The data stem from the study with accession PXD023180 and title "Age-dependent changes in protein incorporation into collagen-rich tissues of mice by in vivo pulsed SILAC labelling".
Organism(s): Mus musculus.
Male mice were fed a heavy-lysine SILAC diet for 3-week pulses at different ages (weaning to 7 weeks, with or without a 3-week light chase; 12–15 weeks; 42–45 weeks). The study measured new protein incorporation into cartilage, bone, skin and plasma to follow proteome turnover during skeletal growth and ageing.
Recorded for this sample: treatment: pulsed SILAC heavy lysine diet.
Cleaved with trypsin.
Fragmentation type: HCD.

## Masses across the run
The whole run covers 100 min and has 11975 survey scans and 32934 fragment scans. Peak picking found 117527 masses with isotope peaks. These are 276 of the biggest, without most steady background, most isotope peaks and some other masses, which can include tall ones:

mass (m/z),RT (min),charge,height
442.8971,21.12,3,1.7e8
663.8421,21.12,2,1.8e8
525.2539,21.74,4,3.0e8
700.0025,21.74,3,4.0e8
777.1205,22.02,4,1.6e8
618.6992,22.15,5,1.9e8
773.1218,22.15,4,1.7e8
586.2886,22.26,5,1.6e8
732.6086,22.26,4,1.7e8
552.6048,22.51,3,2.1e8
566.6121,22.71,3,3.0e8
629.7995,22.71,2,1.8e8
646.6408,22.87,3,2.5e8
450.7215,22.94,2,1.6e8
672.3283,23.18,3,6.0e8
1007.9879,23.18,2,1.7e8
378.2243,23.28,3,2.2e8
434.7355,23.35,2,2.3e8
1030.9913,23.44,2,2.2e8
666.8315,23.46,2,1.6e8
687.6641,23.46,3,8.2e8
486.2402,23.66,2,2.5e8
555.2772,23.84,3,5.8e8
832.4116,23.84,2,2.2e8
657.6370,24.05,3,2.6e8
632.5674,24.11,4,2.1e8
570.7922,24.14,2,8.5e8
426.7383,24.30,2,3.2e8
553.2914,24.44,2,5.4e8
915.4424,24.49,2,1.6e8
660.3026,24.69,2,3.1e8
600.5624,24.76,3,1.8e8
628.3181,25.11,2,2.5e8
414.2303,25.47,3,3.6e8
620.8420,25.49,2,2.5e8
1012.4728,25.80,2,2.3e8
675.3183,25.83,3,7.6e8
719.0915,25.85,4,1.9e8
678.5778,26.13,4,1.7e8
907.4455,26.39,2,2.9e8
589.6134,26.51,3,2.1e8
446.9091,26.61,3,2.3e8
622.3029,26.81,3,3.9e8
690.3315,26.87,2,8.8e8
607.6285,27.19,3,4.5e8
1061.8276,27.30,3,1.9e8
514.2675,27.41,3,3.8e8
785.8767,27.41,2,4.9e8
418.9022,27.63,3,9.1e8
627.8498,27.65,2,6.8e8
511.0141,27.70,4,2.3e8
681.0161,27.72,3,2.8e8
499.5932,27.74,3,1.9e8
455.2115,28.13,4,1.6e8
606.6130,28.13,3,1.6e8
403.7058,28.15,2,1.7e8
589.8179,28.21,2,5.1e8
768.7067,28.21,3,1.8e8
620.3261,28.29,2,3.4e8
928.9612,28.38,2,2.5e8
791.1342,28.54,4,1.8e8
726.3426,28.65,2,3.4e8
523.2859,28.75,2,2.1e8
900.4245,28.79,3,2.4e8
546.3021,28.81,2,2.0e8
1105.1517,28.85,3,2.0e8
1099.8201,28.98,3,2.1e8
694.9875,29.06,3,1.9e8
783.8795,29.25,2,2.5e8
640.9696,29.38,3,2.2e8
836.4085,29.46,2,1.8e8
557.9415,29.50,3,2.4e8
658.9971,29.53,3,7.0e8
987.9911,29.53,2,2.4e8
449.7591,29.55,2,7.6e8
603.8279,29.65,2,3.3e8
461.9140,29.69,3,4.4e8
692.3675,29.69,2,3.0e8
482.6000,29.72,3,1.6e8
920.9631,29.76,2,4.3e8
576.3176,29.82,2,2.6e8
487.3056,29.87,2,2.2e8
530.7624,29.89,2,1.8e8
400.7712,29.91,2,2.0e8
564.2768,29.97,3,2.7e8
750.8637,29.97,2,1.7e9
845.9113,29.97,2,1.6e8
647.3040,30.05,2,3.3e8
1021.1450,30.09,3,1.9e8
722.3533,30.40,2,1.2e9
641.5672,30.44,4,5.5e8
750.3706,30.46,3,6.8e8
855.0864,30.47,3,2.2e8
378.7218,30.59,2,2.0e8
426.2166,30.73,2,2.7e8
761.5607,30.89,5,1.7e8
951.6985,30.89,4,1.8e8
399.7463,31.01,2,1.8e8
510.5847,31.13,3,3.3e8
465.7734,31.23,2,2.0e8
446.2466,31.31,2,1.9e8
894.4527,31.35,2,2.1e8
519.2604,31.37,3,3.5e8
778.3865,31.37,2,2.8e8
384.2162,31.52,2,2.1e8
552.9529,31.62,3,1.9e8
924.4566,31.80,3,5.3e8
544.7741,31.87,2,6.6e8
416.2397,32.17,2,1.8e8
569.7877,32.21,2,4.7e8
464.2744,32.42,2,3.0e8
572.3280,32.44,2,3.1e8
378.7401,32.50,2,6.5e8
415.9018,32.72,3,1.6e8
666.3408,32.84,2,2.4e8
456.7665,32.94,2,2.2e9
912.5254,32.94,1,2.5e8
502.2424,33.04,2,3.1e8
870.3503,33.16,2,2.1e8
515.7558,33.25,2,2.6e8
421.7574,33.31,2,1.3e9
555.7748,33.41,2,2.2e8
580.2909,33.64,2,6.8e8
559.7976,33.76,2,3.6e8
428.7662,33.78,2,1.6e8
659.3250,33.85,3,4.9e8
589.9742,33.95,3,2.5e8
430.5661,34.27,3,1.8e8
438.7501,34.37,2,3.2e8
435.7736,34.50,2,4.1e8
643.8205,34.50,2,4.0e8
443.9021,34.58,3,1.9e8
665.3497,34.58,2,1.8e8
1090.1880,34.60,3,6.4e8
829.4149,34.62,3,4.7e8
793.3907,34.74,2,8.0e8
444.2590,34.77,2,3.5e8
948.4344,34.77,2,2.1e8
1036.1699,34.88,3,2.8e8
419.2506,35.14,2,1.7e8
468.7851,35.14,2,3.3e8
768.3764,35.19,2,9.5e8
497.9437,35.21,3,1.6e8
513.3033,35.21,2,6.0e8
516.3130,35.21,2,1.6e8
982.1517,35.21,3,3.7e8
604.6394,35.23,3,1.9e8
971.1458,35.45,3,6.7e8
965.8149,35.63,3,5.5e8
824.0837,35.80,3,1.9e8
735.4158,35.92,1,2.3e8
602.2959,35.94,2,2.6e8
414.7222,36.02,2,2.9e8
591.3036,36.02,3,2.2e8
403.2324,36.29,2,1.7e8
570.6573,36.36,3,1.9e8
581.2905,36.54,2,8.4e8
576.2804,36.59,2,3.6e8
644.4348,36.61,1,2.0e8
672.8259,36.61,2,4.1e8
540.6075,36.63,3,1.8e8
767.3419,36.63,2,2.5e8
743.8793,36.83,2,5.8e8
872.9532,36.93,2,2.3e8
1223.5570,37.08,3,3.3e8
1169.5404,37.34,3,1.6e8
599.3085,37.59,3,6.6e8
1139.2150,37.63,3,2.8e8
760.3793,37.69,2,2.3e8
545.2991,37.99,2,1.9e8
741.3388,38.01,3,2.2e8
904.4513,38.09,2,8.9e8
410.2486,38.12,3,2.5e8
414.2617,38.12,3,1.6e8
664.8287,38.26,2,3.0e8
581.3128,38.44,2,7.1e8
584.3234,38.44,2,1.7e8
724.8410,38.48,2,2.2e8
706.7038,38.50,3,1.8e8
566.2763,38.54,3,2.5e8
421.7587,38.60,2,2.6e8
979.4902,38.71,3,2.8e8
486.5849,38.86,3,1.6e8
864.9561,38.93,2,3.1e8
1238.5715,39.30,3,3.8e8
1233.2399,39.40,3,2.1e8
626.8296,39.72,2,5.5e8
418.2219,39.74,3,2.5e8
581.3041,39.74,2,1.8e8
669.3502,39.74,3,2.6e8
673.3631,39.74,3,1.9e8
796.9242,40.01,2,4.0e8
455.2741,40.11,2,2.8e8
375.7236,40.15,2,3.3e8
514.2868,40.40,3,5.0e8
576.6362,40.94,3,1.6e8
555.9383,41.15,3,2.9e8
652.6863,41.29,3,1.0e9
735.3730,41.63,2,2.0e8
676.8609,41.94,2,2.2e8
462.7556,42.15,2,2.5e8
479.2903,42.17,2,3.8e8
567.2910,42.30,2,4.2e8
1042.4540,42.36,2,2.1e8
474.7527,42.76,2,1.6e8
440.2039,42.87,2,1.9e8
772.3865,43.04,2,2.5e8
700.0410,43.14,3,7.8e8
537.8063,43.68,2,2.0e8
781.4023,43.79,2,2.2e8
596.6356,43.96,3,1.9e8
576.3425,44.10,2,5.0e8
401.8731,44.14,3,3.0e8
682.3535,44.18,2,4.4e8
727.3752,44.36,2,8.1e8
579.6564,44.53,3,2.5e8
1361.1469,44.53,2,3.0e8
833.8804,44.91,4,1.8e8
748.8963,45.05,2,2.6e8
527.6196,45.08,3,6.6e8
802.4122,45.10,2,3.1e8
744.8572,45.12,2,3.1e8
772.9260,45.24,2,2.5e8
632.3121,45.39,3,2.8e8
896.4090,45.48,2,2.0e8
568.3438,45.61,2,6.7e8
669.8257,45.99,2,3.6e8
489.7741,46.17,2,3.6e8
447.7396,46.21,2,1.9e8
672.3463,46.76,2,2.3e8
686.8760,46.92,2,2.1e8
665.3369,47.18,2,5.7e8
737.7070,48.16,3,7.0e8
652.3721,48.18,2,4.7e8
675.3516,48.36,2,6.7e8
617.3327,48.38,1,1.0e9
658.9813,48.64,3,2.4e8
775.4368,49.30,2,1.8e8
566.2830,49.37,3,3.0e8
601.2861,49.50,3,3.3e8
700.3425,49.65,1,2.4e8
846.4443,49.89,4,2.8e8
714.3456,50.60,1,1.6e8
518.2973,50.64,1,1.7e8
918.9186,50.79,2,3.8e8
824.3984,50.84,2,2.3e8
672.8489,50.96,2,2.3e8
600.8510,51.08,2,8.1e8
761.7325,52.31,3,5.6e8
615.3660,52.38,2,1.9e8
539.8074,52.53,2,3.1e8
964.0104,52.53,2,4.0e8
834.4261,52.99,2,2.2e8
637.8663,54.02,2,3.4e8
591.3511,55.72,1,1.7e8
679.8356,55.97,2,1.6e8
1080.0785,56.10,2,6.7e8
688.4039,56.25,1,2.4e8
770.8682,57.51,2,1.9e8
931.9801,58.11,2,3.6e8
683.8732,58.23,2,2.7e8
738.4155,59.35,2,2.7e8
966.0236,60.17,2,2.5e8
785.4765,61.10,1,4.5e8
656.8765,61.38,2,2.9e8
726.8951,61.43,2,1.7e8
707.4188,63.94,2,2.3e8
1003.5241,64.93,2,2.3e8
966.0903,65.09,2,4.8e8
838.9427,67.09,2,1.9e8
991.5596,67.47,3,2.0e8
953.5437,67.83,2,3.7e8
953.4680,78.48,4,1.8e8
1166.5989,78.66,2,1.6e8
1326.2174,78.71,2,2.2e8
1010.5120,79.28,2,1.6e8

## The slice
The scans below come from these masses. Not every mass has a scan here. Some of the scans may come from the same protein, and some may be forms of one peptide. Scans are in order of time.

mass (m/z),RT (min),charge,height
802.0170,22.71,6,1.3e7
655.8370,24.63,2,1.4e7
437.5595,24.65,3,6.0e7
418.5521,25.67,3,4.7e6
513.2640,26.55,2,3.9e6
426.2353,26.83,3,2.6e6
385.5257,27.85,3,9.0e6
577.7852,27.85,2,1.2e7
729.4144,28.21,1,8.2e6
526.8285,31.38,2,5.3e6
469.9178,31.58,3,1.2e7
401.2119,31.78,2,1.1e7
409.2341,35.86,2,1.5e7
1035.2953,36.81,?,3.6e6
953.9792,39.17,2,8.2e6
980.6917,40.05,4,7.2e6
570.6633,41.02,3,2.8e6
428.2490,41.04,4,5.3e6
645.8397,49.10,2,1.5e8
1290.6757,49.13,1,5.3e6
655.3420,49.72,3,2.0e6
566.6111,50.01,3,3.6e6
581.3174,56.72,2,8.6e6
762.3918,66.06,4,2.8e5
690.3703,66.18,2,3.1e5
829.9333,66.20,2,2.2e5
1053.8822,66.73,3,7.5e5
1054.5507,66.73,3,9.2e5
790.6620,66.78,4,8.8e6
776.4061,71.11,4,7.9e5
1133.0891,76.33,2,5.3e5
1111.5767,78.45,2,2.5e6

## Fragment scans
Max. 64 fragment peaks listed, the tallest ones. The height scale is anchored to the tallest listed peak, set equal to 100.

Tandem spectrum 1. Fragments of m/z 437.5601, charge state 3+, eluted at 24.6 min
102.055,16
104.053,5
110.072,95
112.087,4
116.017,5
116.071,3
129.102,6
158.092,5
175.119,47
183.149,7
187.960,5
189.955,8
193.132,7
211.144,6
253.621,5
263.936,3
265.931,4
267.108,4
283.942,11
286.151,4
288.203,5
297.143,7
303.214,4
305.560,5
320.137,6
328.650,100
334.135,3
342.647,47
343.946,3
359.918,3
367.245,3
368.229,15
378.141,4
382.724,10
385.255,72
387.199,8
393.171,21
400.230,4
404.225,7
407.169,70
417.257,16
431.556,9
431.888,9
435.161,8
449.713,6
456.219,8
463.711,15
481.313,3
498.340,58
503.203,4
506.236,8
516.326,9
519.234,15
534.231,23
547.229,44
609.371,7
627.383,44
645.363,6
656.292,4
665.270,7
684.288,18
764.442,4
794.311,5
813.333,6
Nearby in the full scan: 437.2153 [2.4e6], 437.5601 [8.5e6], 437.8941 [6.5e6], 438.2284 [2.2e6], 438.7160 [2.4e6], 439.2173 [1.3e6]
Assignment: RETC(cam)HELPIR (almost certain, 99%)
Ion assignments: 102.055 is Imm-E; 110.072 is Imm-H; 112.087 is Imm-R-NH3; 158.092 is y1-NH3; 175.119 is y1; 183.149 is internal LP-CO; 193.132 is y3 2+; 211.144 is internal LP; 267.108 is internal HE; 286.151 is b2; 288.203 is y2; 334.135 is b5-NH3 2+; 342.647 is b5 2+; 367.245 is y3-H2O; 368.229 is y3-NH3; 382.724 is y6 2+; 385.255 is y3; 387.199 is b3; 407.169 is b6 2+; 431.556 is precursor-H2O 3+; 431.888 is precursor-NH3 3+; 463.711 is b7 2+; 481.313 is y4-NH3; 498.340 is y4; 519.234 is a4; 547.229 is b4; 609.371 is y5-H2O; 627.383 is y5; 656.292 is a5; 684.288 is b5; 764.442 is y6; 813.333 is b6

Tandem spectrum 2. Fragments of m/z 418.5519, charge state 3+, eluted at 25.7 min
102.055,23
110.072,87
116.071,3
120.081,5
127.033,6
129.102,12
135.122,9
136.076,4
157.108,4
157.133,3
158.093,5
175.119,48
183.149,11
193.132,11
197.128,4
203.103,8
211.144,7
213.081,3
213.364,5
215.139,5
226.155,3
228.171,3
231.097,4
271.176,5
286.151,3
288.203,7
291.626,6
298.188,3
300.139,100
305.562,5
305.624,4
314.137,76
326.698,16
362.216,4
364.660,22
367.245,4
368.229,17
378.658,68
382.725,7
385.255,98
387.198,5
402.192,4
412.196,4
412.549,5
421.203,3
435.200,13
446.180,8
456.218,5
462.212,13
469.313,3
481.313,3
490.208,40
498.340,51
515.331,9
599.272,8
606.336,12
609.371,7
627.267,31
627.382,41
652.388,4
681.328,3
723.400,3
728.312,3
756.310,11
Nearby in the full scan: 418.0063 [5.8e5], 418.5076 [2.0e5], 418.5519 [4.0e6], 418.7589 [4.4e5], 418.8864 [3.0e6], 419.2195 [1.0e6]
Against scan 1, the neutral mass is about 57.02 Da lighter. The peaks in common include scan 1's b3, y1, y2, y3, y3 2+, y4, y5 and y6 2+. Moved by the same mass, divided by the ion's charge: scan 1's b4 to 490.208, b5 to 627.267, b5 2+ to 314.137, b6 to 756.310, b6 2+ to 378.658.
Assignment: RETCHELPIR (almost certain, 99%)
Ion assignments: 102.055 is Imm-E; 110.072 is Imm-H; 157.108 is y1-H2O; 158.093 is y1-NH3; 175.119 is y1; 183.149 is internal LP-CO; 193.132 is y3 2+; 203.103 is internal ET-CO; 211.144 is internal LP; 231.097 is internal ET; 271.176 is y2-NH3; 286.151 is b2; 288.203 is y2; 305.624 is b5-NH3 2+; 314.137 is b5 2+; 367.245 is y3-H2O; 368.229 is y3-NH3; 378.658 is b6 2+; 382.725 is y6 2+; 385.255 is y3; 387.198 is b3; 412.549 is precursor-H2O 3+; 435.200 is b7 2+; 462.212 is a4; 481.313 is y4-NH3; 490.208 is b4; 498.340 is y4; 599.272 is a5; 609.371 is y5-H2O; 627.267 is b5; 627.382 is y5; 728.312 is a6; 756.310 is b6

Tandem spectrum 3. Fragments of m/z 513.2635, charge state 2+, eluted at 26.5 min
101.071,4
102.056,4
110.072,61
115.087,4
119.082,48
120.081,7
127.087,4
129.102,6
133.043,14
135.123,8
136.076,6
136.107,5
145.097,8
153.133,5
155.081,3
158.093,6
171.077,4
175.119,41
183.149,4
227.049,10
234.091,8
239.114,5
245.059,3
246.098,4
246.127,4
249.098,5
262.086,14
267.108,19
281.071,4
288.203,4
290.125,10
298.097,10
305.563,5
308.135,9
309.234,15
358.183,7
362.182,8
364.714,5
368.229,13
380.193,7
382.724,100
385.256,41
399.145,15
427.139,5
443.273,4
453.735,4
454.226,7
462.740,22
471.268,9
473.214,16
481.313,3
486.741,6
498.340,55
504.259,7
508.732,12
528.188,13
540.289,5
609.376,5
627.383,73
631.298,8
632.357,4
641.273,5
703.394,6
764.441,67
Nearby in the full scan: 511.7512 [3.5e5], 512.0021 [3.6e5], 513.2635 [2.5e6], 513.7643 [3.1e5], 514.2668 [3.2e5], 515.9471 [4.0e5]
Compared with scan 2, this peptide measures about 228.12 Da lighter. Recurring here: that scan's y1, y2, y3, y4, y5 and y6 2+. Moved by the same mass: that scan's b4 to 262.086 (b2 here), b5 to 399.145 (b3 here), b6 to 528.188 (b4 here).
Assignment: TC(cam)HELPIR (almost certain, 99%)
Ion assignments: 102.056 is Imm-E; 110.072 is Imm-H; 133.043 is Imm-C(cam); 158.093 is y1-NH3; 175.119 is y1; 234.091 is a2; 239.114 is internal HE-CO; 249.098 is internal HE-H2O; 262.086 is b2; 267.108 is internal HE; 288.203 is y2; 298.097 is internal C(cam)H; 362.182 is internal HEL-H2O; 368.229 is y3-NH3; 380.193 is internal HEL; 382.724 is y6 2+; 385.256 is y3; 399.145 is b3; 427.139 is internal C(cam)HE; 453.735 is y7-H2O 2+; 454.226 is y7-NH3 2+; 462.740 is y7 2+; 481.313 is y4-NH3; 498.340 is y4; 504.259 is precursor-H2O 2+; 528.188 is b4; 609.376 is y5-H2O; 627.383 is y5; 641.273 is b5; 764.441 is y6

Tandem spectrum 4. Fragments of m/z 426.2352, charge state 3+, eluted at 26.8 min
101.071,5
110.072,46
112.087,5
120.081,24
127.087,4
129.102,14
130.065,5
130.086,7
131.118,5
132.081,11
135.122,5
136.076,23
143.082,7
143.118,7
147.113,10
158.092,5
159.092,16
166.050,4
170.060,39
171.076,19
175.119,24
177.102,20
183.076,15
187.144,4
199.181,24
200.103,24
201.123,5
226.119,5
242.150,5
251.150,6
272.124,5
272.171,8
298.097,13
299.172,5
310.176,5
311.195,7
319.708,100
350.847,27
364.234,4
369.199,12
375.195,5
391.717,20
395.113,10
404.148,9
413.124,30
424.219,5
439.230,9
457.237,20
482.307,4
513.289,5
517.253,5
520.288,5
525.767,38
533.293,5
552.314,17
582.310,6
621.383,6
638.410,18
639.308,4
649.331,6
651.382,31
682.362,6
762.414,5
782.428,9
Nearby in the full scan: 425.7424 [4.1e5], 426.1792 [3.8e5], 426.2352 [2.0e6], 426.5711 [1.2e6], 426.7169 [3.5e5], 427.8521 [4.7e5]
Assignment: LIHC(cam)DPLRPR (almost certain, 99%)
Ion assignments: 110.072 is Imm-H; 112.087 is Imm-R-NH3; 158.092 is y1-NH3; 175.119 is y1; 199.181 is a2; 272.171 is y2; 311.195 is y5-NH3 2+; 319.708 is y5 2+; 350.847 is y8 3+; 364.234 is b3; 413.124 is internal HC(cam)D; 457.237 is y7 2+; 517.253 is y8-NH3 2+; 525.767 is y8 2+; 582.310 is y9 2+; 621.383 is y5-NH3; 638.410 is y5

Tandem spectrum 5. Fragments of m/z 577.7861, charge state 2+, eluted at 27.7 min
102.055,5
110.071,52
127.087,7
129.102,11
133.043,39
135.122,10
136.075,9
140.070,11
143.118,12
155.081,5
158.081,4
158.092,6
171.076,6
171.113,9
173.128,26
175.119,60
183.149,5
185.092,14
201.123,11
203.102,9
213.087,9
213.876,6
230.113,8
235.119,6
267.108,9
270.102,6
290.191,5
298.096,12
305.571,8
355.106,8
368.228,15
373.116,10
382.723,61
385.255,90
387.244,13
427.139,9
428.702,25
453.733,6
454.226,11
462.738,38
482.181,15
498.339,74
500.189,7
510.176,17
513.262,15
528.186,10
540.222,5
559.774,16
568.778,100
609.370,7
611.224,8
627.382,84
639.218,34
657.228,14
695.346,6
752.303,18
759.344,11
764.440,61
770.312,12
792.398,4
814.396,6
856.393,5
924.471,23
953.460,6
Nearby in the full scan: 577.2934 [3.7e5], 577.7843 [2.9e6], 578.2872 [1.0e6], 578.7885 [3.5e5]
Relative to scan 2, this peptide measures about 99.08 Da lighter. Recurring here: scan 2's y1, y3, y4, y5 and y6 2+. Shifted by that mass: scan 2's b5 to 528.186 (b4 here), b6 to 657.228 (b5 here).
Assignment: ETC(cam)HELPIR (almost certain, 99%)
Ion assignments: 102.055 is a1; 110.071 is Imm-H; 133.043 is Imm-C(cam); 158.092 is y1-NH3; 175.119 is y1; 203.102 is a2; 213.087 is b2-H2O; 267.108 is internal HE; 270.102 is internal C(cam)H-CO; 298.096 is internal C(cam)H; 368.228 is y3-NH3; 373.116 is b3-H2O; 382.723 is y6 2+; 385.255 is y3; 427.139 is internal C(cam)HE; 453.733 is y7-H2O 2+; 454.226 is y7-NH3 2+; 462.738 is y7 2+; 498.339 is y4; 500.189 is a4; 510.176 is b4-H2O; 513.262 is y8 2+; 528.186 is b4; 540.222 is internal C(cam)HEL; 568.778 is precursor-H2O 2+; 609.370 is y5-H2O; 627.382 is y5; 639.218 is b5-H2O; 657.228 is b5; 752.303 is b6-H2O; 764.440 is y6; 770.312 is b6; 924.471 is y7

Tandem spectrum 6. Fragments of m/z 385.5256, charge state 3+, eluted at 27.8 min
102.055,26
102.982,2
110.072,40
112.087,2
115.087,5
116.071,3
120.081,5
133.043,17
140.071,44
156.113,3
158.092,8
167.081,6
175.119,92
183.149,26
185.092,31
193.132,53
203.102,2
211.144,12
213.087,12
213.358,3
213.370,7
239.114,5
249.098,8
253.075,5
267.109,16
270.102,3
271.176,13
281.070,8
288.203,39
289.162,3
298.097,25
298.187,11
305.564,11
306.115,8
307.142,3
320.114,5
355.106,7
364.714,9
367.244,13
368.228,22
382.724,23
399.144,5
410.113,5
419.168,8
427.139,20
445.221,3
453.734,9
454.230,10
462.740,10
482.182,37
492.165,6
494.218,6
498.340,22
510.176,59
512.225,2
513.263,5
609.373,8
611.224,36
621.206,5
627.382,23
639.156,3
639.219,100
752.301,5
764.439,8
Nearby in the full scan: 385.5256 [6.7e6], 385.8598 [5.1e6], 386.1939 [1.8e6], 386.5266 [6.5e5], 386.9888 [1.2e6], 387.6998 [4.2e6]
The same neutral mass as scan 5, in a different charge state and at about the same time. The peaks in common include that scan's y1, y4, y5, y6, y6 2+, y7 2+ and y8 2+.
Assignment: ETC(cam)HELPIR (almost certain, 99%)
Ion assignments: 102.055 is a1; 110.072 is Imm-H; 112.087 is Imm-R-NH3; 133.043 is Imm-C(cam); 158.092 is y1-NH3; 175.119 is y1; 183.149 is internal LP-CO; 193.132 is y3 2+; 203.102 is a2; 211.144 is internal LP; 213.087 is b2-H2O; 239.114 is internal HE-CO; 249.098 is internal HE-H2O; 267.109 is internal HE; 270.102 is internal C(cam)H-CO; 271.176 is y2-NH3; 288.203 is y2; 298.097 is internal C(cam)H; 320.114 is b5-H2O 2+; 367.244 is y3-H2O; 368.228 is y3-NH3; 382.724 is y6 2+; 399.144 is internal TC(cam)H; 427.139 is internal C(cam)HE; 453.734 is y7-H2O 2+; 454.230 is y7-NH3 2+; 462.740 is y7 2+; 498.340 is y4; 510.176 is b4-H2O; 513.263 is y8 2+; 609.373 is y5-H2O; 627.382 is y5; 639.219 is b5-H2O; 752.301 is b6-H2O; 764.439 is y6

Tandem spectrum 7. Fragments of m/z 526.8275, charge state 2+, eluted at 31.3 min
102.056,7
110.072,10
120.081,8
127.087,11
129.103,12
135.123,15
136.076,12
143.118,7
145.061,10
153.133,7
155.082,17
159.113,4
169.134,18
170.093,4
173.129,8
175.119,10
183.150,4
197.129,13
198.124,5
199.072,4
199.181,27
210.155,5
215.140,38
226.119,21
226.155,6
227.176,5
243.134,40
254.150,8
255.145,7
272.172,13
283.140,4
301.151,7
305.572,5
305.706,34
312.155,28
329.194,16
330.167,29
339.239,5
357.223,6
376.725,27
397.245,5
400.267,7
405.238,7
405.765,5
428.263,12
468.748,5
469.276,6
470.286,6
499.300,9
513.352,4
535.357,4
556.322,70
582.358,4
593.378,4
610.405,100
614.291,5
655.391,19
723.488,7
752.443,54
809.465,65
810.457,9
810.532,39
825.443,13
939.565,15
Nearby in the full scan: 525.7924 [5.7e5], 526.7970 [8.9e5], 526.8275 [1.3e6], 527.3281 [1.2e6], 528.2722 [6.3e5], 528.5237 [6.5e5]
Assignment: IESLPIKPR (almost certain, 99%)
Ion assignments: 102.056 is Imm-E; 175.119 is y1; 215.140 is a2; 243.134 is b2; 255.145 is y2-NH3; 272.172 is y2; 305.706 is y5 2+; 312.155 is b3-H2O; 330.167 is b3; 339.239 is internal PIK; 400.267 is y3; 405.765 is y7 2+; 470.286 is y8 2+; 513.352 is y4; 593.378 is y5-NH3; 610.405 is y5; 723.488 is y6; 939.565 is y8

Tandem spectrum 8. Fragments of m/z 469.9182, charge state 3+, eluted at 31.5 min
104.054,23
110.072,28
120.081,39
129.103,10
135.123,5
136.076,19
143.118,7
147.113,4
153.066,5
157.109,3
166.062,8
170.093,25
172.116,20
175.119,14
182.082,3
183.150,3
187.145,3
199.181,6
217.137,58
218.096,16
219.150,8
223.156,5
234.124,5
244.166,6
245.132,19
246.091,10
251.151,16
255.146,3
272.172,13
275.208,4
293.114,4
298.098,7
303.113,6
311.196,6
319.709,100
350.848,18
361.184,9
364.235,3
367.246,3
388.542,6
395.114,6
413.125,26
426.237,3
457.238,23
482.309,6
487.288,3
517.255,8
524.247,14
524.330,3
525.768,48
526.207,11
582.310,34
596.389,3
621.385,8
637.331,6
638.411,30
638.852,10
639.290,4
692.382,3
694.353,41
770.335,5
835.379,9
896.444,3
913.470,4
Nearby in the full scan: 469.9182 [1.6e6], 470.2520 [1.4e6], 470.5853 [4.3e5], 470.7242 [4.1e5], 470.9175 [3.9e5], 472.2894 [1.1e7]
Relative to scan 4, the neutral mass is about 131.05 Da heavier. Shared peaks include that scan's y1, y2, y5, y5 2+, y7 2+, y8 2+, y8 3+ and y9 2+.
Assignment: MLIHC(cam)DPLRPR (almost certain, 99%)
Ion assignments: 104.054 is Imm-M; 110.072 is Imm-H; 157.109 is y1-H2O; 175.119 is y1; 217.137 is a2; 223.156 is internal IH-CO; 245.132 is b2; 251.151 is internal IH; 255.146 is y2-NH3; 272.172 is y2; 298.098 is internal HC(cam); 311.196 is y5-NH3 2+; 319.709 is y5 2+; 350.848 is y8 3+; 364.235 is internal LIH; 367.246 is internal PLR; 388.542 is y9 3+; 413.125 is internal HC(cam)D; 426.237 is y10 3+; 457.238 is y7 2+; 517.255 is y8-NH3 2+; 524.330 is y4-NH3; 525.768 is y8 2+; 526.207 is internal IHC(cam)D; 582.310 is y9 2+; 621.385 is y5-NH3; 638.411 is y5; 638.852 is y10 2+; 770.335 is b6; 896.444 is y7-NH3; 913.470 is y7

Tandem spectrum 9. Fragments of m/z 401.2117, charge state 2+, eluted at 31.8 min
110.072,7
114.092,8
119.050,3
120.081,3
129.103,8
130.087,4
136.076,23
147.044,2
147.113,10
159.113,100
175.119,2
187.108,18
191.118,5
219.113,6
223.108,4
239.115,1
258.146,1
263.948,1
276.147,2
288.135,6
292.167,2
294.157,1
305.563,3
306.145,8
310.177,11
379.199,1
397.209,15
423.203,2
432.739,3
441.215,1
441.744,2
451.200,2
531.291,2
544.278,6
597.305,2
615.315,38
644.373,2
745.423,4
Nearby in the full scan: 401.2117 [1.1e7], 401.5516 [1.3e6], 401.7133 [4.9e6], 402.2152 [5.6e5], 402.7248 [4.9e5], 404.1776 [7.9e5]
Assignment: SVAFSYK (almost certain, 99%)
Ion assignments: 120.081 is Imm-F; 129.103 is y1-H2O; 130.087 is y1-NH3; 136.076 is Imm-Y; 147.113 is y1; 159.113 is a2; 187.108 is b2; 191.118 is internal AF-CO; 219.113 is internal AF; 258.146 is b3; 288.135 is internal AFS-H2O; 292.167 is y2-H2O; 306.145 is internal AFS; 310.177 is y2; 379.199 is y3-H2O; 397.209 is y3; 544.278 is y4; 597.305 is y5-H2O; 615.315 is y5

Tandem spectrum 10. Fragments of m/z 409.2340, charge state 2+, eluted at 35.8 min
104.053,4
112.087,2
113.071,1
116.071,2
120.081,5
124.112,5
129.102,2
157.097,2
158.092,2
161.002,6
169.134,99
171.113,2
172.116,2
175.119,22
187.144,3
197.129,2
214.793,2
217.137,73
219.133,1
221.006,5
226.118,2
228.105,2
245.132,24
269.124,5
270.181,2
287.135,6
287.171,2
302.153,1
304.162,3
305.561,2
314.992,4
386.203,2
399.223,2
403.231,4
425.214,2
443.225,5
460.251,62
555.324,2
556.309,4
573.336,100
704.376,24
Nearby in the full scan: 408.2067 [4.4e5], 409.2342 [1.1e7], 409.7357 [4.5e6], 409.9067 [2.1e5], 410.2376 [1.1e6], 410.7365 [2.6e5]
Assignment: LMIGVER (almost certain, 99%)
Ion assignments: 104.053 is Imm-M; 112.087 is Imm-R-NH3; 129.102 is internal GV-CO; 157.097 is internal GV; 158.092 is y1-NH3; 171.113 is internal IG; 175.119 is y1; 217.137 is a2; 245.132 is b2; 270.181 is internal IGV; 287.135 is y2-NH3; 287.171 is y5 2+; 302.153 is internal MIG; 304.162 is y2; 386.203 is y3-NH3; 399.223 is internal IGVE; 403.231 is y3; 443.225 is y4-NH3; 460.251 is y4; 555.324 is y5-H2O; 556.309 is y5-NH3; 573.336 is y5; 704.376 is y6

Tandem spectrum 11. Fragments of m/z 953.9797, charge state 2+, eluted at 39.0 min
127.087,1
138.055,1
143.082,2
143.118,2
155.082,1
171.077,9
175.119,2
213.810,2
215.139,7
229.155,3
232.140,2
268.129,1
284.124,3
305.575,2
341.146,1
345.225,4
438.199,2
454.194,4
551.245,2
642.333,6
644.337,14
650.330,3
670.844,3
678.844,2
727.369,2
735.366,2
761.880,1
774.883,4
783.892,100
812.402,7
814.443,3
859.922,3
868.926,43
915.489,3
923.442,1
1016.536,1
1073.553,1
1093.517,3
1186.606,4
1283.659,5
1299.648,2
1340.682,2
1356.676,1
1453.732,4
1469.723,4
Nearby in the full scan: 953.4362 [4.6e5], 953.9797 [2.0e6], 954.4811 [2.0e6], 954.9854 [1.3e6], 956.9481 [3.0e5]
Assignment: GIP(ox)GP(ox)P(ox)GPP(ox)GTTGLP(ox)GELGR (more likely than not, 70%)
Ion assignments: 127.087 is internal GP-CO; 143.082 is internal P(ox)G-CO; 143.118 is a2; 155.082 is internal GP; 171.077 is internal P(ox)G; 175.119 is y1; 232.140 is y2; 268.129 is internal P(ox)GP; 284.124 is internal P(ox)GP(ox); 341.146 is internal GP(ox)P(ox)G; 345.225 is y3; 438.199 is internal P(ox)GPP(ox)G; 454.194 is internal P(ox)GP(ox)P(ox)G; 551.245 is internal P(ox)GP(ox)P(ox)GP; 642.333 is y13 2+; 644.337 is y6; 670.844 is y14 2+; 727.369 is y15 2+; 774.883 is y16-H2O 2+; 783.892 is y16 2+; 812.402 is y17 2+; 814.443 is y8; 859.922 is y18-H2O 2+; 868.926 is y18 2+; 915.489 is y9; 1016.536 is y10; 1073.553 is y11; 1093.517 is b12; 1186.606 is y12; 1283.659 is y13; 1340.682 is y14; 1453.732 is y15

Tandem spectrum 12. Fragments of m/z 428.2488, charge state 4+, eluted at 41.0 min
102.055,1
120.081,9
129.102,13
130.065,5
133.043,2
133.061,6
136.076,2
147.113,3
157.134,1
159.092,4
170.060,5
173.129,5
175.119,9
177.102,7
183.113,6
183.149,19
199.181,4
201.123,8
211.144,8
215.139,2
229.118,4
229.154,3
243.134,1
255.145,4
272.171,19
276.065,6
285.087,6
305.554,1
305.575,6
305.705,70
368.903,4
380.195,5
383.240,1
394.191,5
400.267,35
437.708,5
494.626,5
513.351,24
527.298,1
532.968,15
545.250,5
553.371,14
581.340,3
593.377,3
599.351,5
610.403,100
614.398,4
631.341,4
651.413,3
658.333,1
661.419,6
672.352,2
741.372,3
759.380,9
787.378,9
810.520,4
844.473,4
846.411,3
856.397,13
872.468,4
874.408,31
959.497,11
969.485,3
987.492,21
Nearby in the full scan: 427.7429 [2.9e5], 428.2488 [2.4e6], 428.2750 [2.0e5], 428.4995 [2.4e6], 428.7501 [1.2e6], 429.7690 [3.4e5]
Relative to scan 7, this peptide measures about 657.33 Da heavier. Shared peaks include scan 7's y1, y2, y3, y4, y5 and y5 2+. Shifted by that mass: scan 7's b3 to 987.492 (b8 here).
Assignment: IDC(cam)IRIESLPIKPR (almost certain, 99%)
Ion assignments: 102.055 is Imm-E; 133.043 is Imm-C(cam); 175.119 is y1; 183.149 is internal LP-CO; 201.123 is a2; 211.144 is internal LP; 215.139 is internal IE-CO; 229.118 is b2; 243.134 is internal IE; 255.145 is y2-NH3; 272.171 is y2; 276.065 is internal DC(cam); 305.705 is y5 2+; 383.240 is y3-NH3; 400.267 is y3; 494.626 is y12 3+; 513.351 is y4; 532.968 is y13 3+; 545.250 is internal DC(cam)IR; 593.377 is y5-NH3; 610.403 is y5; 658.333 is b5; 661.419 is y11 2+; 810.520 is y7; 959.497 is a8; 969.485 is b8-H2O; 987.492 is b8

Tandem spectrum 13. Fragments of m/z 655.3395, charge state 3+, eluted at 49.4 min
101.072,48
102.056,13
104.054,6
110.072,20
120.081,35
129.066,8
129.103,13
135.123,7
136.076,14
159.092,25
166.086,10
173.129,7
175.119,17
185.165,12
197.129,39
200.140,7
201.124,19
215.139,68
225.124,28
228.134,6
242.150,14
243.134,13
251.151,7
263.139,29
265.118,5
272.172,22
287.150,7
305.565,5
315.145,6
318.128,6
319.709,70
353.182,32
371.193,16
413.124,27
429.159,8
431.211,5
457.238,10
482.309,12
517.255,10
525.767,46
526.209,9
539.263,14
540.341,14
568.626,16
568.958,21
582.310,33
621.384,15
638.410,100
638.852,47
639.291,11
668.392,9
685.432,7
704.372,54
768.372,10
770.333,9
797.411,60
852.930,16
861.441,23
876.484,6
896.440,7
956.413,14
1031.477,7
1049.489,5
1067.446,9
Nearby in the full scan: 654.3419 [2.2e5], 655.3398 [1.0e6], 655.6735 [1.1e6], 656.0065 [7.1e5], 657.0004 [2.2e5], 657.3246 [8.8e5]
Against scan 8, the neutral mass is about 556.26 Da heavier. The peaks in common include scan 8's y1, y2, y5, y5 2+, y7 2+, y8 2+, y9 2+ and y10 2+.
Assignment: ELQWMLIHC(cam)DPLRPR (almost certain, 99%)
Ion assignments: 101.072 is Imm-Q; 102.056 is a1; 104.054 is Imm-M; 110.072 is Imm-H; 159.092 is Imm-W; 175.119 is y1; 215.139 is a2; 225.124 is b2-H2O; 242.150 is internal LQ; 243.134 is b2; 251.151 is internal IH; 272.172 is y2; 287.150 is internal QW-CO; 315.145 is internal QW; 318.128 is internal WM; 319.709 is y5 2+; 353.182 is b3-H2O; 371.193 is b3; 413.124 is internal HC(cam)D; 431.211 is internal WML; 457.238 is y7 2+; 517.255 is y8-NH3 2+; 525.767 is y8 2+; 526.209 is internal IHC(cam)D; 539.263 is b4-H2O; 582.310 is y9 2+; 621.384 is y5-NH3; 638.410 is y5; 638.852 is y10 2+; 704.372 is y11 2+; 797.411 is y12 2+; 852.930 is y13-NH3 2+; 861.441 is y13 2+; 896.440 is y7-NH3

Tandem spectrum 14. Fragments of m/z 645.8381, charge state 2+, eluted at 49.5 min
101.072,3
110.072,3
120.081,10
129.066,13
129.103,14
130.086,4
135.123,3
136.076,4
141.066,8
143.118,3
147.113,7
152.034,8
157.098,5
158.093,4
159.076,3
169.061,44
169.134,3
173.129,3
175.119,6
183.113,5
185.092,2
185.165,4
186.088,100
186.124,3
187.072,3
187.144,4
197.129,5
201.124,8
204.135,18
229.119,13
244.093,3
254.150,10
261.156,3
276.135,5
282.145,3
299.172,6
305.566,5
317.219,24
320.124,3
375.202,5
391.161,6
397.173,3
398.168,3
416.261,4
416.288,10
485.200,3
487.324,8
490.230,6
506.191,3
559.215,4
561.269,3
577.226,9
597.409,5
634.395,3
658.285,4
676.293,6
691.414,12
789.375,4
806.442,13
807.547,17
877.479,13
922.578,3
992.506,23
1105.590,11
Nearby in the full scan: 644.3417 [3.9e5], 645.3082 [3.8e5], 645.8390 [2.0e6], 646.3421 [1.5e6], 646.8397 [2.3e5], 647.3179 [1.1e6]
Assignment: GQIDADGFAVLGK (almost certain, 99%)
Ion assignments: 101.072 is Imm-Q; 120.081 is Imm-F; 129.103 is y1-H2O; 130.086 is y1-NH3; 147.113 is y1; 158.093 is a2; 159.076 is internal DA-CO; 169.061 is b2-NH3; 186.088 is b2; 186.124 is y2-H2O; 187.072 is internal DA; 201.124 is internal ID-CO; 204.135 is y2; 229.119 is internal ID; 244.093 is internal ADG; 276.135 is internal GFA; 282.145 is b3-NH3; 299.172 is b3; 317.219 is y3; 320.124 is internal DGF; 375.202 is internal GFAV; 391.161 is internal ADGF; 397.173 is b4-NH3; 416.288 is y4; 487.324 is y5; 634.395 is y6; 691.414 is y7; 806.442 is y8; 877.479 is y9; 992.506 is y10; 1105.590 is y11

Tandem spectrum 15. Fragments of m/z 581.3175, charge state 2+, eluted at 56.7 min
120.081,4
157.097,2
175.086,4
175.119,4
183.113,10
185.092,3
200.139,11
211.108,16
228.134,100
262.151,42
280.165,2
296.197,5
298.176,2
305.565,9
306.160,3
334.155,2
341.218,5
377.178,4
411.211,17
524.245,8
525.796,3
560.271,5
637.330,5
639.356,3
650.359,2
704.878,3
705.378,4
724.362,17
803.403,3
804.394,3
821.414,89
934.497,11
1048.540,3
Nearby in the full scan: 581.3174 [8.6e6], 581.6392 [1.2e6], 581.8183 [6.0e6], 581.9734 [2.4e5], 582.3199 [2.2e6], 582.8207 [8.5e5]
Assignment: LNLPSLFDSR (almost certain, 99%)
Ion assignments: 120.081 is Imm-F; 157.097 is internal PS-CO; 175.119 is y1; 185.092 is internal PS; 200.139 is a2; 211.108 is b2-NH3; 228.134 is b2; 262.151 is y2; 280.165 is internal LPS-H2O; 298.176 is internal LPS; 341.218 is b3; 377.178 is y3; 411.211 is y7 2+; 524.245 is y4; 560.271 is internal PSLFD; 637.330 is y5; 724.362 is y6; 803.403 is y7-H2O; 804.394 is y7-NH3; 821.414 is y7; 934.497 is y8; 1048.540 is y9

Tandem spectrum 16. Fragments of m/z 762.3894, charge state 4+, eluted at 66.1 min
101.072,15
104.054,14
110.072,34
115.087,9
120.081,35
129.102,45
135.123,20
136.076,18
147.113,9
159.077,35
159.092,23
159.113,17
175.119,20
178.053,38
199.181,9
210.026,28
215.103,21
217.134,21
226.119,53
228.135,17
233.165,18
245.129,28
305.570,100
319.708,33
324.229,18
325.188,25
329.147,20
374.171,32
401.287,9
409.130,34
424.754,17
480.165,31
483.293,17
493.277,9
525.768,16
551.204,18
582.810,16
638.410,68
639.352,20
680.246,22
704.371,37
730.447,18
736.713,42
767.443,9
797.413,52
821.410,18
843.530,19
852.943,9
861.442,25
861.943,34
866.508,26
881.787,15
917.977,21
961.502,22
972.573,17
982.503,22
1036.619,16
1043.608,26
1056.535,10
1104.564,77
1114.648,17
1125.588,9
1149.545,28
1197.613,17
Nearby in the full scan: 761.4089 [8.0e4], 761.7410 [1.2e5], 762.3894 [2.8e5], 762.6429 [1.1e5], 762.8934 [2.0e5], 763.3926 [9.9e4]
Relative to scan 13, this peptide measures about 1082.53 Da heavier. Recurring here: that scan's y1, y5, y5 2+, y8 2+, y11 2+, y12 2+ and y13 2+.
Assignment: VDNPQVSVPFELQWMLIHC(cam)DPLRPR (almost certain, 99%)
Ion assignments: 101.072 is Imm-Q; 104.054 is Imm-M; 110.072 is Imm-H; 120.081 is Imm-F; 159.092 is Imm-W; 175.119 is y1; 215.103 is b2; 319.708 is y5 2+; 325.188 is internal PQV; 329.147 is b3; 374.171 is internal PFE; 525.768 is y8 2+; 638.410 is y5; 704.371 is y11 2+; 736.713 is y17 3+; 797.413 is y12 2+; 821.410 is b8-H2O; 861.442 is y13 2+; 861.943 is y13 2+ isotope; 917.977 is y14 2+; 982.503 is y15 2+; 1104.564 is y17 2+; 1197.613 is y19 2+

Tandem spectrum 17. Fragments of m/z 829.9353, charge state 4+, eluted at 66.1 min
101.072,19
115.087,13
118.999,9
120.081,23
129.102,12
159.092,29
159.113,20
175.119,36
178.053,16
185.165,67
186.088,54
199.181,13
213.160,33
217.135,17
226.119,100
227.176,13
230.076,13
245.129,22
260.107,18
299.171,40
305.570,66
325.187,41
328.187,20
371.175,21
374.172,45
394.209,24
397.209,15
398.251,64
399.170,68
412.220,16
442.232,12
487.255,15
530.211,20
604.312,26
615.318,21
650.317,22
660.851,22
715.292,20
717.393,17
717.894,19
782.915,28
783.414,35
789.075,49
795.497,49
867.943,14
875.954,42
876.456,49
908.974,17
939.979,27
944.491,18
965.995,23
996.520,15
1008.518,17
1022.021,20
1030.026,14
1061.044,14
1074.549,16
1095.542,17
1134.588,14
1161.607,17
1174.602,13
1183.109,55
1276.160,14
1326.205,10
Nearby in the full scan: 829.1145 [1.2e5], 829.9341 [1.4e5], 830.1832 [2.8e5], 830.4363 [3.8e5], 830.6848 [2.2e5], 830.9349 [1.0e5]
Against scan 16, this peptide measures about 270.18 Da heavier. The peaks in common include scan 16's y1. Shifted by that mass, divided by the ion's charge: scan 16's y8 2+ to 660.851 (y10 2+ here), y13 2+ to 996.520 (y15 2+ here).
Assignment: LVDNPQVSVPFELQWMLIHC(cam)DPLRPR(cit)R (more likely than not, 65%); alternatively LVDNPQVSVPFELQWMLIHC(cam)DPLR(cit)PRR (less likely, 20%)
Ion assignments (first sequence): 101.072 is Imm-Q; 120.081 is Imm-F; 159.092 is Imm-W; 175.119 is y1; 185.165 is a2; 199.181 is internal LI-CO; 213.160 is b2; 217.135 is internal PF-CO; 226.119 is internal PQ; 227.176 is internal LI; 230.076 is internal DN; 245.129 is internal PF; 325.187 is internal PQV; 328.187 is b3; 374.172 is internal PFE; 398.251 is y6 2+; 412.220 is internal PQVS; 442.232 is b4; 487.255 is internal PFEL; 604.312 is y9 2+; 615.318 is internal PFELQ; 650.317 is b6-NH3; 660.851 is y10 2+; 717.393 is y11 2+; 717.894 is y11 2+ isotope; 782.915 is y12 2+; 783.414 is y12 2+ isotope; 789.075 is y18 3+; 795.497 is y6; 875.954 is y13 2+; 876.456 is y13 2+ isotope; 939.979 is y14 2+; 996.520 is y15 2+; 1061.044 is y16 2+; 1134.588 is y17 2+; 1174.602 is y18-NH3 2+; 1183.109 is y18 2+; 1276.160 is y20 2+

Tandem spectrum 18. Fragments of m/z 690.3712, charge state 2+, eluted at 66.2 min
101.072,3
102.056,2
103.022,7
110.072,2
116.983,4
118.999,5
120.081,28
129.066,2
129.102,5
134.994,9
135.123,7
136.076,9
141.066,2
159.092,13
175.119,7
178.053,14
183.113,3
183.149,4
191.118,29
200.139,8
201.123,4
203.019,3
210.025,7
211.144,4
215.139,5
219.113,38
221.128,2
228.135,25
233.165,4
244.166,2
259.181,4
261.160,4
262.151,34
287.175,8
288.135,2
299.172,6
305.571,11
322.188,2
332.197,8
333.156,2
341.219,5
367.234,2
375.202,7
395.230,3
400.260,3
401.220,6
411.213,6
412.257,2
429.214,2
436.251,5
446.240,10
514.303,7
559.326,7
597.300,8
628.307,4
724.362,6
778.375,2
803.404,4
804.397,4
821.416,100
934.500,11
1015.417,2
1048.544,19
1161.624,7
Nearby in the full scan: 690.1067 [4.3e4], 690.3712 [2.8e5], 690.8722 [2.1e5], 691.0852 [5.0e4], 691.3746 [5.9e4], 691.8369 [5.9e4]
Against scan 15, the neutral mass is about 218.11 Da heavier. Recurring here: scan 15's y1, y2, y6, y7, y7 2+, y8 and y9. Shifted by that mass: that scan's b2 to 446.240 (b4 here), b3 to 559.326 (b5 here).
Assignment: AFLNLPSLFDSR (almost certain, 99%)
Ion assignments: 120.081 is Imm-F; 175.119 is y1; 183.113 is internal SL-H2O; 183.149 is internal LP-CO; 191.118 is a2; 200.139 is internal LN-CO; 201.123 is internal SL; 211.144 is internal LP; 219.113 is b2; 228.135 is internal LN; 233.165 is internal FL-CO; 261.160 is internal FL; 262.151 is y2; 332.197 is b3; 341.219 is internal LNL; 375.202 is internal FLN; 411.213 is y7 2+; 429.214 is b4-NH3; 446.240 is b4; 559.326 is b5; 724.362 is y6; 803.404 is y7-H2O; 804.397 is y7-NH3; 821.416 is y7; 934.500 is y8; 1048.544 is y9; 1161.624 is y10

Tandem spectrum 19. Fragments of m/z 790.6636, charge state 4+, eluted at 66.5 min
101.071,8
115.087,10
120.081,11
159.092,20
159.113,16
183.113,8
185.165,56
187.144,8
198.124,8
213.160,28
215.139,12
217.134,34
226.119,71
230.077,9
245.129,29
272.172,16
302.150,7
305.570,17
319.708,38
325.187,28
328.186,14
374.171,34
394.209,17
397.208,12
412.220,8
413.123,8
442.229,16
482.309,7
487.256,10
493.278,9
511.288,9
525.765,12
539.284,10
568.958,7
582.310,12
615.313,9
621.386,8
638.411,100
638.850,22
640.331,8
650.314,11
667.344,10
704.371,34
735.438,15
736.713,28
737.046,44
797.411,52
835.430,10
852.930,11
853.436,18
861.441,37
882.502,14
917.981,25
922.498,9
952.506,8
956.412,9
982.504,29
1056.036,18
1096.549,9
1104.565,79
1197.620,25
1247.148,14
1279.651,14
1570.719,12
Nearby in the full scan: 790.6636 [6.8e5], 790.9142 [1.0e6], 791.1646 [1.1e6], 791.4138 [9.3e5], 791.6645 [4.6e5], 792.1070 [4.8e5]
Compared with scan 16, this peptide measures about 113.10 Da heavier. Shared peaks include that scan's y11 2+, y12 2+, y13 2+, y14 2+, y15 2+, y17 2+, y17 3+ and y19 2+.
Assignment: LVDNPQVSVPFELQWMLIHC(cam)DPLRPR (almost certain, 99%)
Ion assignments: 101.071 is Imm-Q; 120.081 is Imm-F; 159.092 is Imm-W; 185.165 is a2; 198.124 is internal PQ-CO; 213.160 is b2; 217.134 is internal PF-CO; 226.119 is internal PQ; 230.077 is internal DN; 245.129 is internal PF; 272.172 is y2; 319.708 is y5 2+; 325.187 is internal PQV; 328.186 is b3; 374.171 is internal PFE; 412.220 is internal PQVS; 413.123 is internal HC(cam)D; 442.229 is b4; 487.256 is internal PFEL; 511.288 is a5; 525.765 is y8 2+; 539.284 is b5; 582.310 is y9 2+; 615.313 is internal PFELQ; 621.386 is y5-NH3; 638.411 is y5; 638.850 is y10 2+; 650.314 is b6-NH3; 667.344 is b6; 704.371 is y11 2+; 736.713 is y17 3+; 737.046 is y17 3+ isotope; 797.411 is y12 2+; 835.430 is b8-H2O; 852.930 is y13-NH3 2+; 853.436 is b8; 861.441 is y13 2+; 917.981 is y14 2+; 952.506 is b9; 982.504 is y15 2+; 1056.036 is y16 2+; 1104.565 is y17 2+; 1197.620 is y19 2+; 1247.148 is y20 2+

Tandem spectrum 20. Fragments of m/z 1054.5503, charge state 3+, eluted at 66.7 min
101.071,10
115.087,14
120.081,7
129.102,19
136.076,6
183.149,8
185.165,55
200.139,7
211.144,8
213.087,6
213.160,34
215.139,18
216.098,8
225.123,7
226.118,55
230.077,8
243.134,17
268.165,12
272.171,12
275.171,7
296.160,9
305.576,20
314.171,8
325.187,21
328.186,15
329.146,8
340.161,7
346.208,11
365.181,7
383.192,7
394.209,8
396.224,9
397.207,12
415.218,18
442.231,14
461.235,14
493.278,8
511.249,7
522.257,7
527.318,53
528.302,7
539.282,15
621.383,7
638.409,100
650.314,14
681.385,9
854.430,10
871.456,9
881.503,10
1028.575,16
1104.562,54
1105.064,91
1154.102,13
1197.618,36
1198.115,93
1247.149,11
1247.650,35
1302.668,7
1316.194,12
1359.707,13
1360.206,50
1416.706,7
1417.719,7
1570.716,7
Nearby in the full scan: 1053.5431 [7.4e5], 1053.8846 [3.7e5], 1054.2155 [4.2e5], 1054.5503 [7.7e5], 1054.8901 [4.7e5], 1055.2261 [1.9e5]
Assignment: LVDNPQVSVPFELQWMLIHC(cam)DPLRPR as its M+2 isotope (highly likely, 90%)
Ion assignments: 101.071 is Imm-Q; 120.081 is Imm-F; 185.165 is a2; 213.160 is b2; 272.171 is y2; 325.187 is internal PQV; 328.186 is b3; 329.146 is internal VDN; 340.161 is internal NPQ; 442.231 is b4; 522.257 is b5-NH3; 539.282 is b5; 621.383 is y5-NH3; 638.409 is y5; 650.314 is b6-NH3; 1104.562 is y17 2+; 1105.064 is y17 2+ isotope; 1154.102 is y18 2+; 1197.618 is y19 2+; 1198.115 is y19 2+ isotope; 1247.149 is y20 2+; 1247.650 is y20 2+ isotope; 1302.668 is y21-NH3 2+; 1359.707 is y22 2+; 1360.206 is y22 2+ isotope

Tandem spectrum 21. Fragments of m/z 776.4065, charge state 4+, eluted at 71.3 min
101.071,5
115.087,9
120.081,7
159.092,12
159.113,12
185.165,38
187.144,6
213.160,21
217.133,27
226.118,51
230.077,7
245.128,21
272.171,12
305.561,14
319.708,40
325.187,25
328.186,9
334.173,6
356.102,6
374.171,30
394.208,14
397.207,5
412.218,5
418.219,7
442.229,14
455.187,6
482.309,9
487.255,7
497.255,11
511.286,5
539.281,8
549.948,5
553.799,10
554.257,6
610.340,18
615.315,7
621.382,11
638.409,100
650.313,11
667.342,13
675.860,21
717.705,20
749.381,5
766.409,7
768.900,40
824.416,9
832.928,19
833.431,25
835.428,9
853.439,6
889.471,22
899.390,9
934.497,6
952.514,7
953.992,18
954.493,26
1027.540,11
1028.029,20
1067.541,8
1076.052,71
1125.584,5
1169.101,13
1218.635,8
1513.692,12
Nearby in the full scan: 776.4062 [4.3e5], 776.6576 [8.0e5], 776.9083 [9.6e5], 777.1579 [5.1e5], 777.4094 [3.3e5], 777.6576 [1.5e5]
Relative to scan 19, this peptide measures about 57.03 Da lighter. The peaks in common include scan 19's b4, b5, b6, b8, b9, y2, y5 and y5 2+. Shifted by that mass, divided by the ion's charge: scan 19's y8 2+ to 497.255, y9 2+ to 553.799, y10 2+ to 610.340, y11 2+ to 675.860, y12 2+ to 768.900.
Assignment: LVDNPQVSVPFELQWMLIHCDPLRPR (almost certain, 99%)
Ion assignments: 101.071 is Imm-Q; 120.081 is Imm-F; 159.092 is Imm-W; 185.165 is a2; 213.160 is b2; 217.133 is internal PF-CO; 226.118 is internal PQ; 230.077 is internal DN; 245.128 is internal PF; 272.171 is y2; 319.708 is y5 2+; 325.187 is internal PQV; 328.186 is b3; 356.102 is internal HCD; 374.171 is internal PFE; 412.218 is internal PQVS; 442.229 is b4; 455.187 is internal DNPQ; 487.255 is internal PFEL; 497.255 is y8 2+; 511.286 is a5; 539.281 is b5; 553.799 is y9 2+; 610.340 is y10 2+; 615.315 is internal PFELQ; 621.382 is y5-NH3; 638.409 is y5; 650.313 is b6-NH3; 667.342 is b6; 675.860 is y11 2+; 717.705 is y17 3+; 749.381 is b7-NH3; 766.409 is b7; 768.900 is y12 2+; 824.416 is y13-NH3 2+; 832.928 is y13 2+; 833.431 is y13 2+ isotope; 835.428 is b8-H2O; 853.439 is b8; 889.471 is y14 2+; 934.497 is b9-H2O; 952.514 is b9; 953.992 is y15 2+; 954.493 is y15 2+ isotope; 1067.541 is y17-NH3 2+; 1076.052 is y17 2+; 1125.584 is y18 2+; 1169.101 is y19 2+; 1218.635 is y20 2+

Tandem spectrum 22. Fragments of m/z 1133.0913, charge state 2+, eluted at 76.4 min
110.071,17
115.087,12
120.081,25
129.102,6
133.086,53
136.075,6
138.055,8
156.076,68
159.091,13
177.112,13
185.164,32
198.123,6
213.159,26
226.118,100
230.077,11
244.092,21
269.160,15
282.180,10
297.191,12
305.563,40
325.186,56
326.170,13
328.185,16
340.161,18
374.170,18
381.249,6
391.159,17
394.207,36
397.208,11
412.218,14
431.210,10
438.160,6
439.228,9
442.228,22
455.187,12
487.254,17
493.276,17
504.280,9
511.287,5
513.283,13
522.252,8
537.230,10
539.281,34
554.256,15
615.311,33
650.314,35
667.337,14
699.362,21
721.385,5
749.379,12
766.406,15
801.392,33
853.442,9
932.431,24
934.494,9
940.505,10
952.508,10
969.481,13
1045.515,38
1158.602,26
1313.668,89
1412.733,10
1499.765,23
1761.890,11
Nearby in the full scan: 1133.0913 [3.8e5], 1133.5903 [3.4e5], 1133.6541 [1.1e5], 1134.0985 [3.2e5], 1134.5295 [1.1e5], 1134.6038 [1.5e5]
Compared with scan 21, this peptide measures about 837.43 Da lighter. Shared peaks include scan 21's b2, b3, b4, b5, b6, b7, b8 and b9.
Assignment: LVDNPQVSVPFELQWMLIH (almost certain, 99%)
Ion assignments: 110.071 is Imm-H; 120.081 is Imm-F; 156.076 is y1; 159.091 is Imm-W; 185.164 is a2; 198.123 is internal PQ-CO; 213.159 is b2; 226.118 is internal PQ; 230.077 is internal DN; 269.160 is y2; 325.186 is internal PQV; 328.185 is b3; 340.161 is internal NPQ; 374.170 is internal PFE; 412.218 is internal PQVS; 431.210 is internal WML; 439.228 is internal NPQV; 442.228 is b4; 455.187 is internal DNPQ; 487.254 is internal PFEL; 511.287 is a5; 513.283 is y4; 522.252 is b5-NH3; 539.281 is b5; 615.311 is internal PFELQ; 650.314 is b6-NH3; 667.337 is b6; 699.362 is y5; 749.379 is b7-NH3; 766.406 is b7; 801.392 is internal PFELQW; 853.442 is b8; 934.494 is b9-H2O; 940.505 is y7; 952.508 is b9; 1313.668 is y10; 1412.733 is y11; 1499.765 is y12

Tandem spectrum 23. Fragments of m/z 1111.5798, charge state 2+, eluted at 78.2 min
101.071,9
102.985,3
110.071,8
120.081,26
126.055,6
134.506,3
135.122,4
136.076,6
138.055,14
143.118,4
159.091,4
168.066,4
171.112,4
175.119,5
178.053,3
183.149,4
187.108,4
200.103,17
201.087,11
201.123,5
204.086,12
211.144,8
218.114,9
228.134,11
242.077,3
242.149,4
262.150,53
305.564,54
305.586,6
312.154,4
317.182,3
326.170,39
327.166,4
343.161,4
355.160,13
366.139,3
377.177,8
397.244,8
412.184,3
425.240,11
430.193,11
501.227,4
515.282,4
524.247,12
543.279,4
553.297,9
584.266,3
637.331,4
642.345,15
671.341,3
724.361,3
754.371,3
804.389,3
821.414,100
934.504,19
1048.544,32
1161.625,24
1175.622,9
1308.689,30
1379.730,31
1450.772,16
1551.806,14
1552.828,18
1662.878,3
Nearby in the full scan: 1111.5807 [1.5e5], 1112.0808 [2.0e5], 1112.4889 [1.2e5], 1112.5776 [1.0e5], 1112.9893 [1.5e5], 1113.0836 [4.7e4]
Compared with scan 18, this peptide measures about 842.42 Da heavier. The peaks in common include that scan's y1, y2, y6, y7, y8, y9 and y10.
Assignment: GLDGSLQTAAFLNLPSLFDSR (almost certain, 99%)
Ion assignments: 101.071 is Imm-Q; 120.081 is Imm-F; 143.118 is a2; 171.112 is b2; 175.119 is y1; 183.149 is internal LP-CO; 201.123 is internal SL; 211.144 is internal LP; 228.134 is internal LN; 242.149 is internal LQ; 262.150 is y2; 343.161 is b4; 377.177 is y3; 412.184 is b5-H2O; 430.193 is b5; 515.282 is a6; 524.247 is y4; 543.279 is b6; 637.331 is y5; 671.341 is b7; 724.361 is y6; 754.371 is b8-H2O; 804.389 is y7-NH3; 821.414 is y7; 934.504 is y8; 1048.544 is y9; 1161.625 is y10; 1308.689 is y11; 1379.730 is y12; 1450.772 is y13; 1551.806 is y14

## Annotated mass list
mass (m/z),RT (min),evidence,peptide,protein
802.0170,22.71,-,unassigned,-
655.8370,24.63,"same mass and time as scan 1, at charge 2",RETC(cam)HELPIR,Col9a1
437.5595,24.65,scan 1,RETC(cam)HELPIR,Col9a1
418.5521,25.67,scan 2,RETCHELPIR,Col9a1
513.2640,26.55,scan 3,TC(cam)HELPIR,Col9a1
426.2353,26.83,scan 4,LIHC(cam)DPLRPR,Col9a1
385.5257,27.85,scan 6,ETC(cam)HELPIR,Col9a1
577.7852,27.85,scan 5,ETC(cam)HELPIR,Col9a1
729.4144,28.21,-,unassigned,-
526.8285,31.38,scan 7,IESLPIKPR,Col9a1
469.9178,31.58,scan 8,MLIHC(cam)DPLRPR,Col9a1
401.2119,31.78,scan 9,SVAFSYK,Col9a1
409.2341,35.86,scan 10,LMIGVER,Col9a1
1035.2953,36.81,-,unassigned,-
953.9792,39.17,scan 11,GIP(ox)GP(ox)P(ox)GPP(ox)GTTGLP(ox)GELGR (uncertain),"Col9a1, if the peptide is right"
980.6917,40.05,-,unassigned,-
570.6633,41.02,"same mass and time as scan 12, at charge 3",IDC(cam)IRIESLPIKPR,Col9a1
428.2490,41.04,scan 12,IDC(cam)IRIESLPIKPR,Col9a1
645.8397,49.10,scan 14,GQIDADGFAVLGK,Col9a1
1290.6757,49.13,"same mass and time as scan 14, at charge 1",GQIDADGFAVLGK,Col9a1
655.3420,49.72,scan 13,ELQWMLIHC(cam)DPLRPR,Col9a1
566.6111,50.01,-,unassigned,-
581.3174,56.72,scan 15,LNLPSLFDSR,Col9a1
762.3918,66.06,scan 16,VDNPQVSVPFELQWMLIHC(cam)DPLRPR,Col9a1
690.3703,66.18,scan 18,AFLNLPSLFDSR,Col9a1
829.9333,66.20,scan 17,LVDNPQVSVPFELQWMLIHC(cam)DPLRPR(cit)R (site uncertain),Col9a1
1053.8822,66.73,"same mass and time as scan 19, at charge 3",LVDNPQVSVPFELQWMLIHC(cam)DPLRPR,Col9a1
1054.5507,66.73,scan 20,LVDNPQVSVPFELQWMLIHC(cam)DPLRPR as its M+2 isotope,Col9a1
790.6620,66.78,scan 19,LVDNPQVSVPFELQWMLIHC(cam)DPLRPR,Col9a1
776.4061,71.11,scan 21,LVDNPQVSVPFELQWMLIHCDPLRPR,Col9a1
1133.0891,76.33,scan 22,LVDNPQVSVPFELQWMLIH,Col9a1
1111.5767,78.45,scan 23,GLDGSLQTAAFLNLPSLFDSR,Col9a1

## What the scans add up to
- Scans 1, 2, 3, 4, 5, 6, 7, 8, 9, 10, 12, 13, 14, 15, 16, 17, 18, 19, 20, 21, 22 and 23: 18 peptides of Collagen alpha-1(IX) chain (Col9a1, Q05722). These scans cover residues 152-179, 183-189 and 196-258 of its 921 residues. Scan 11 may belong here too.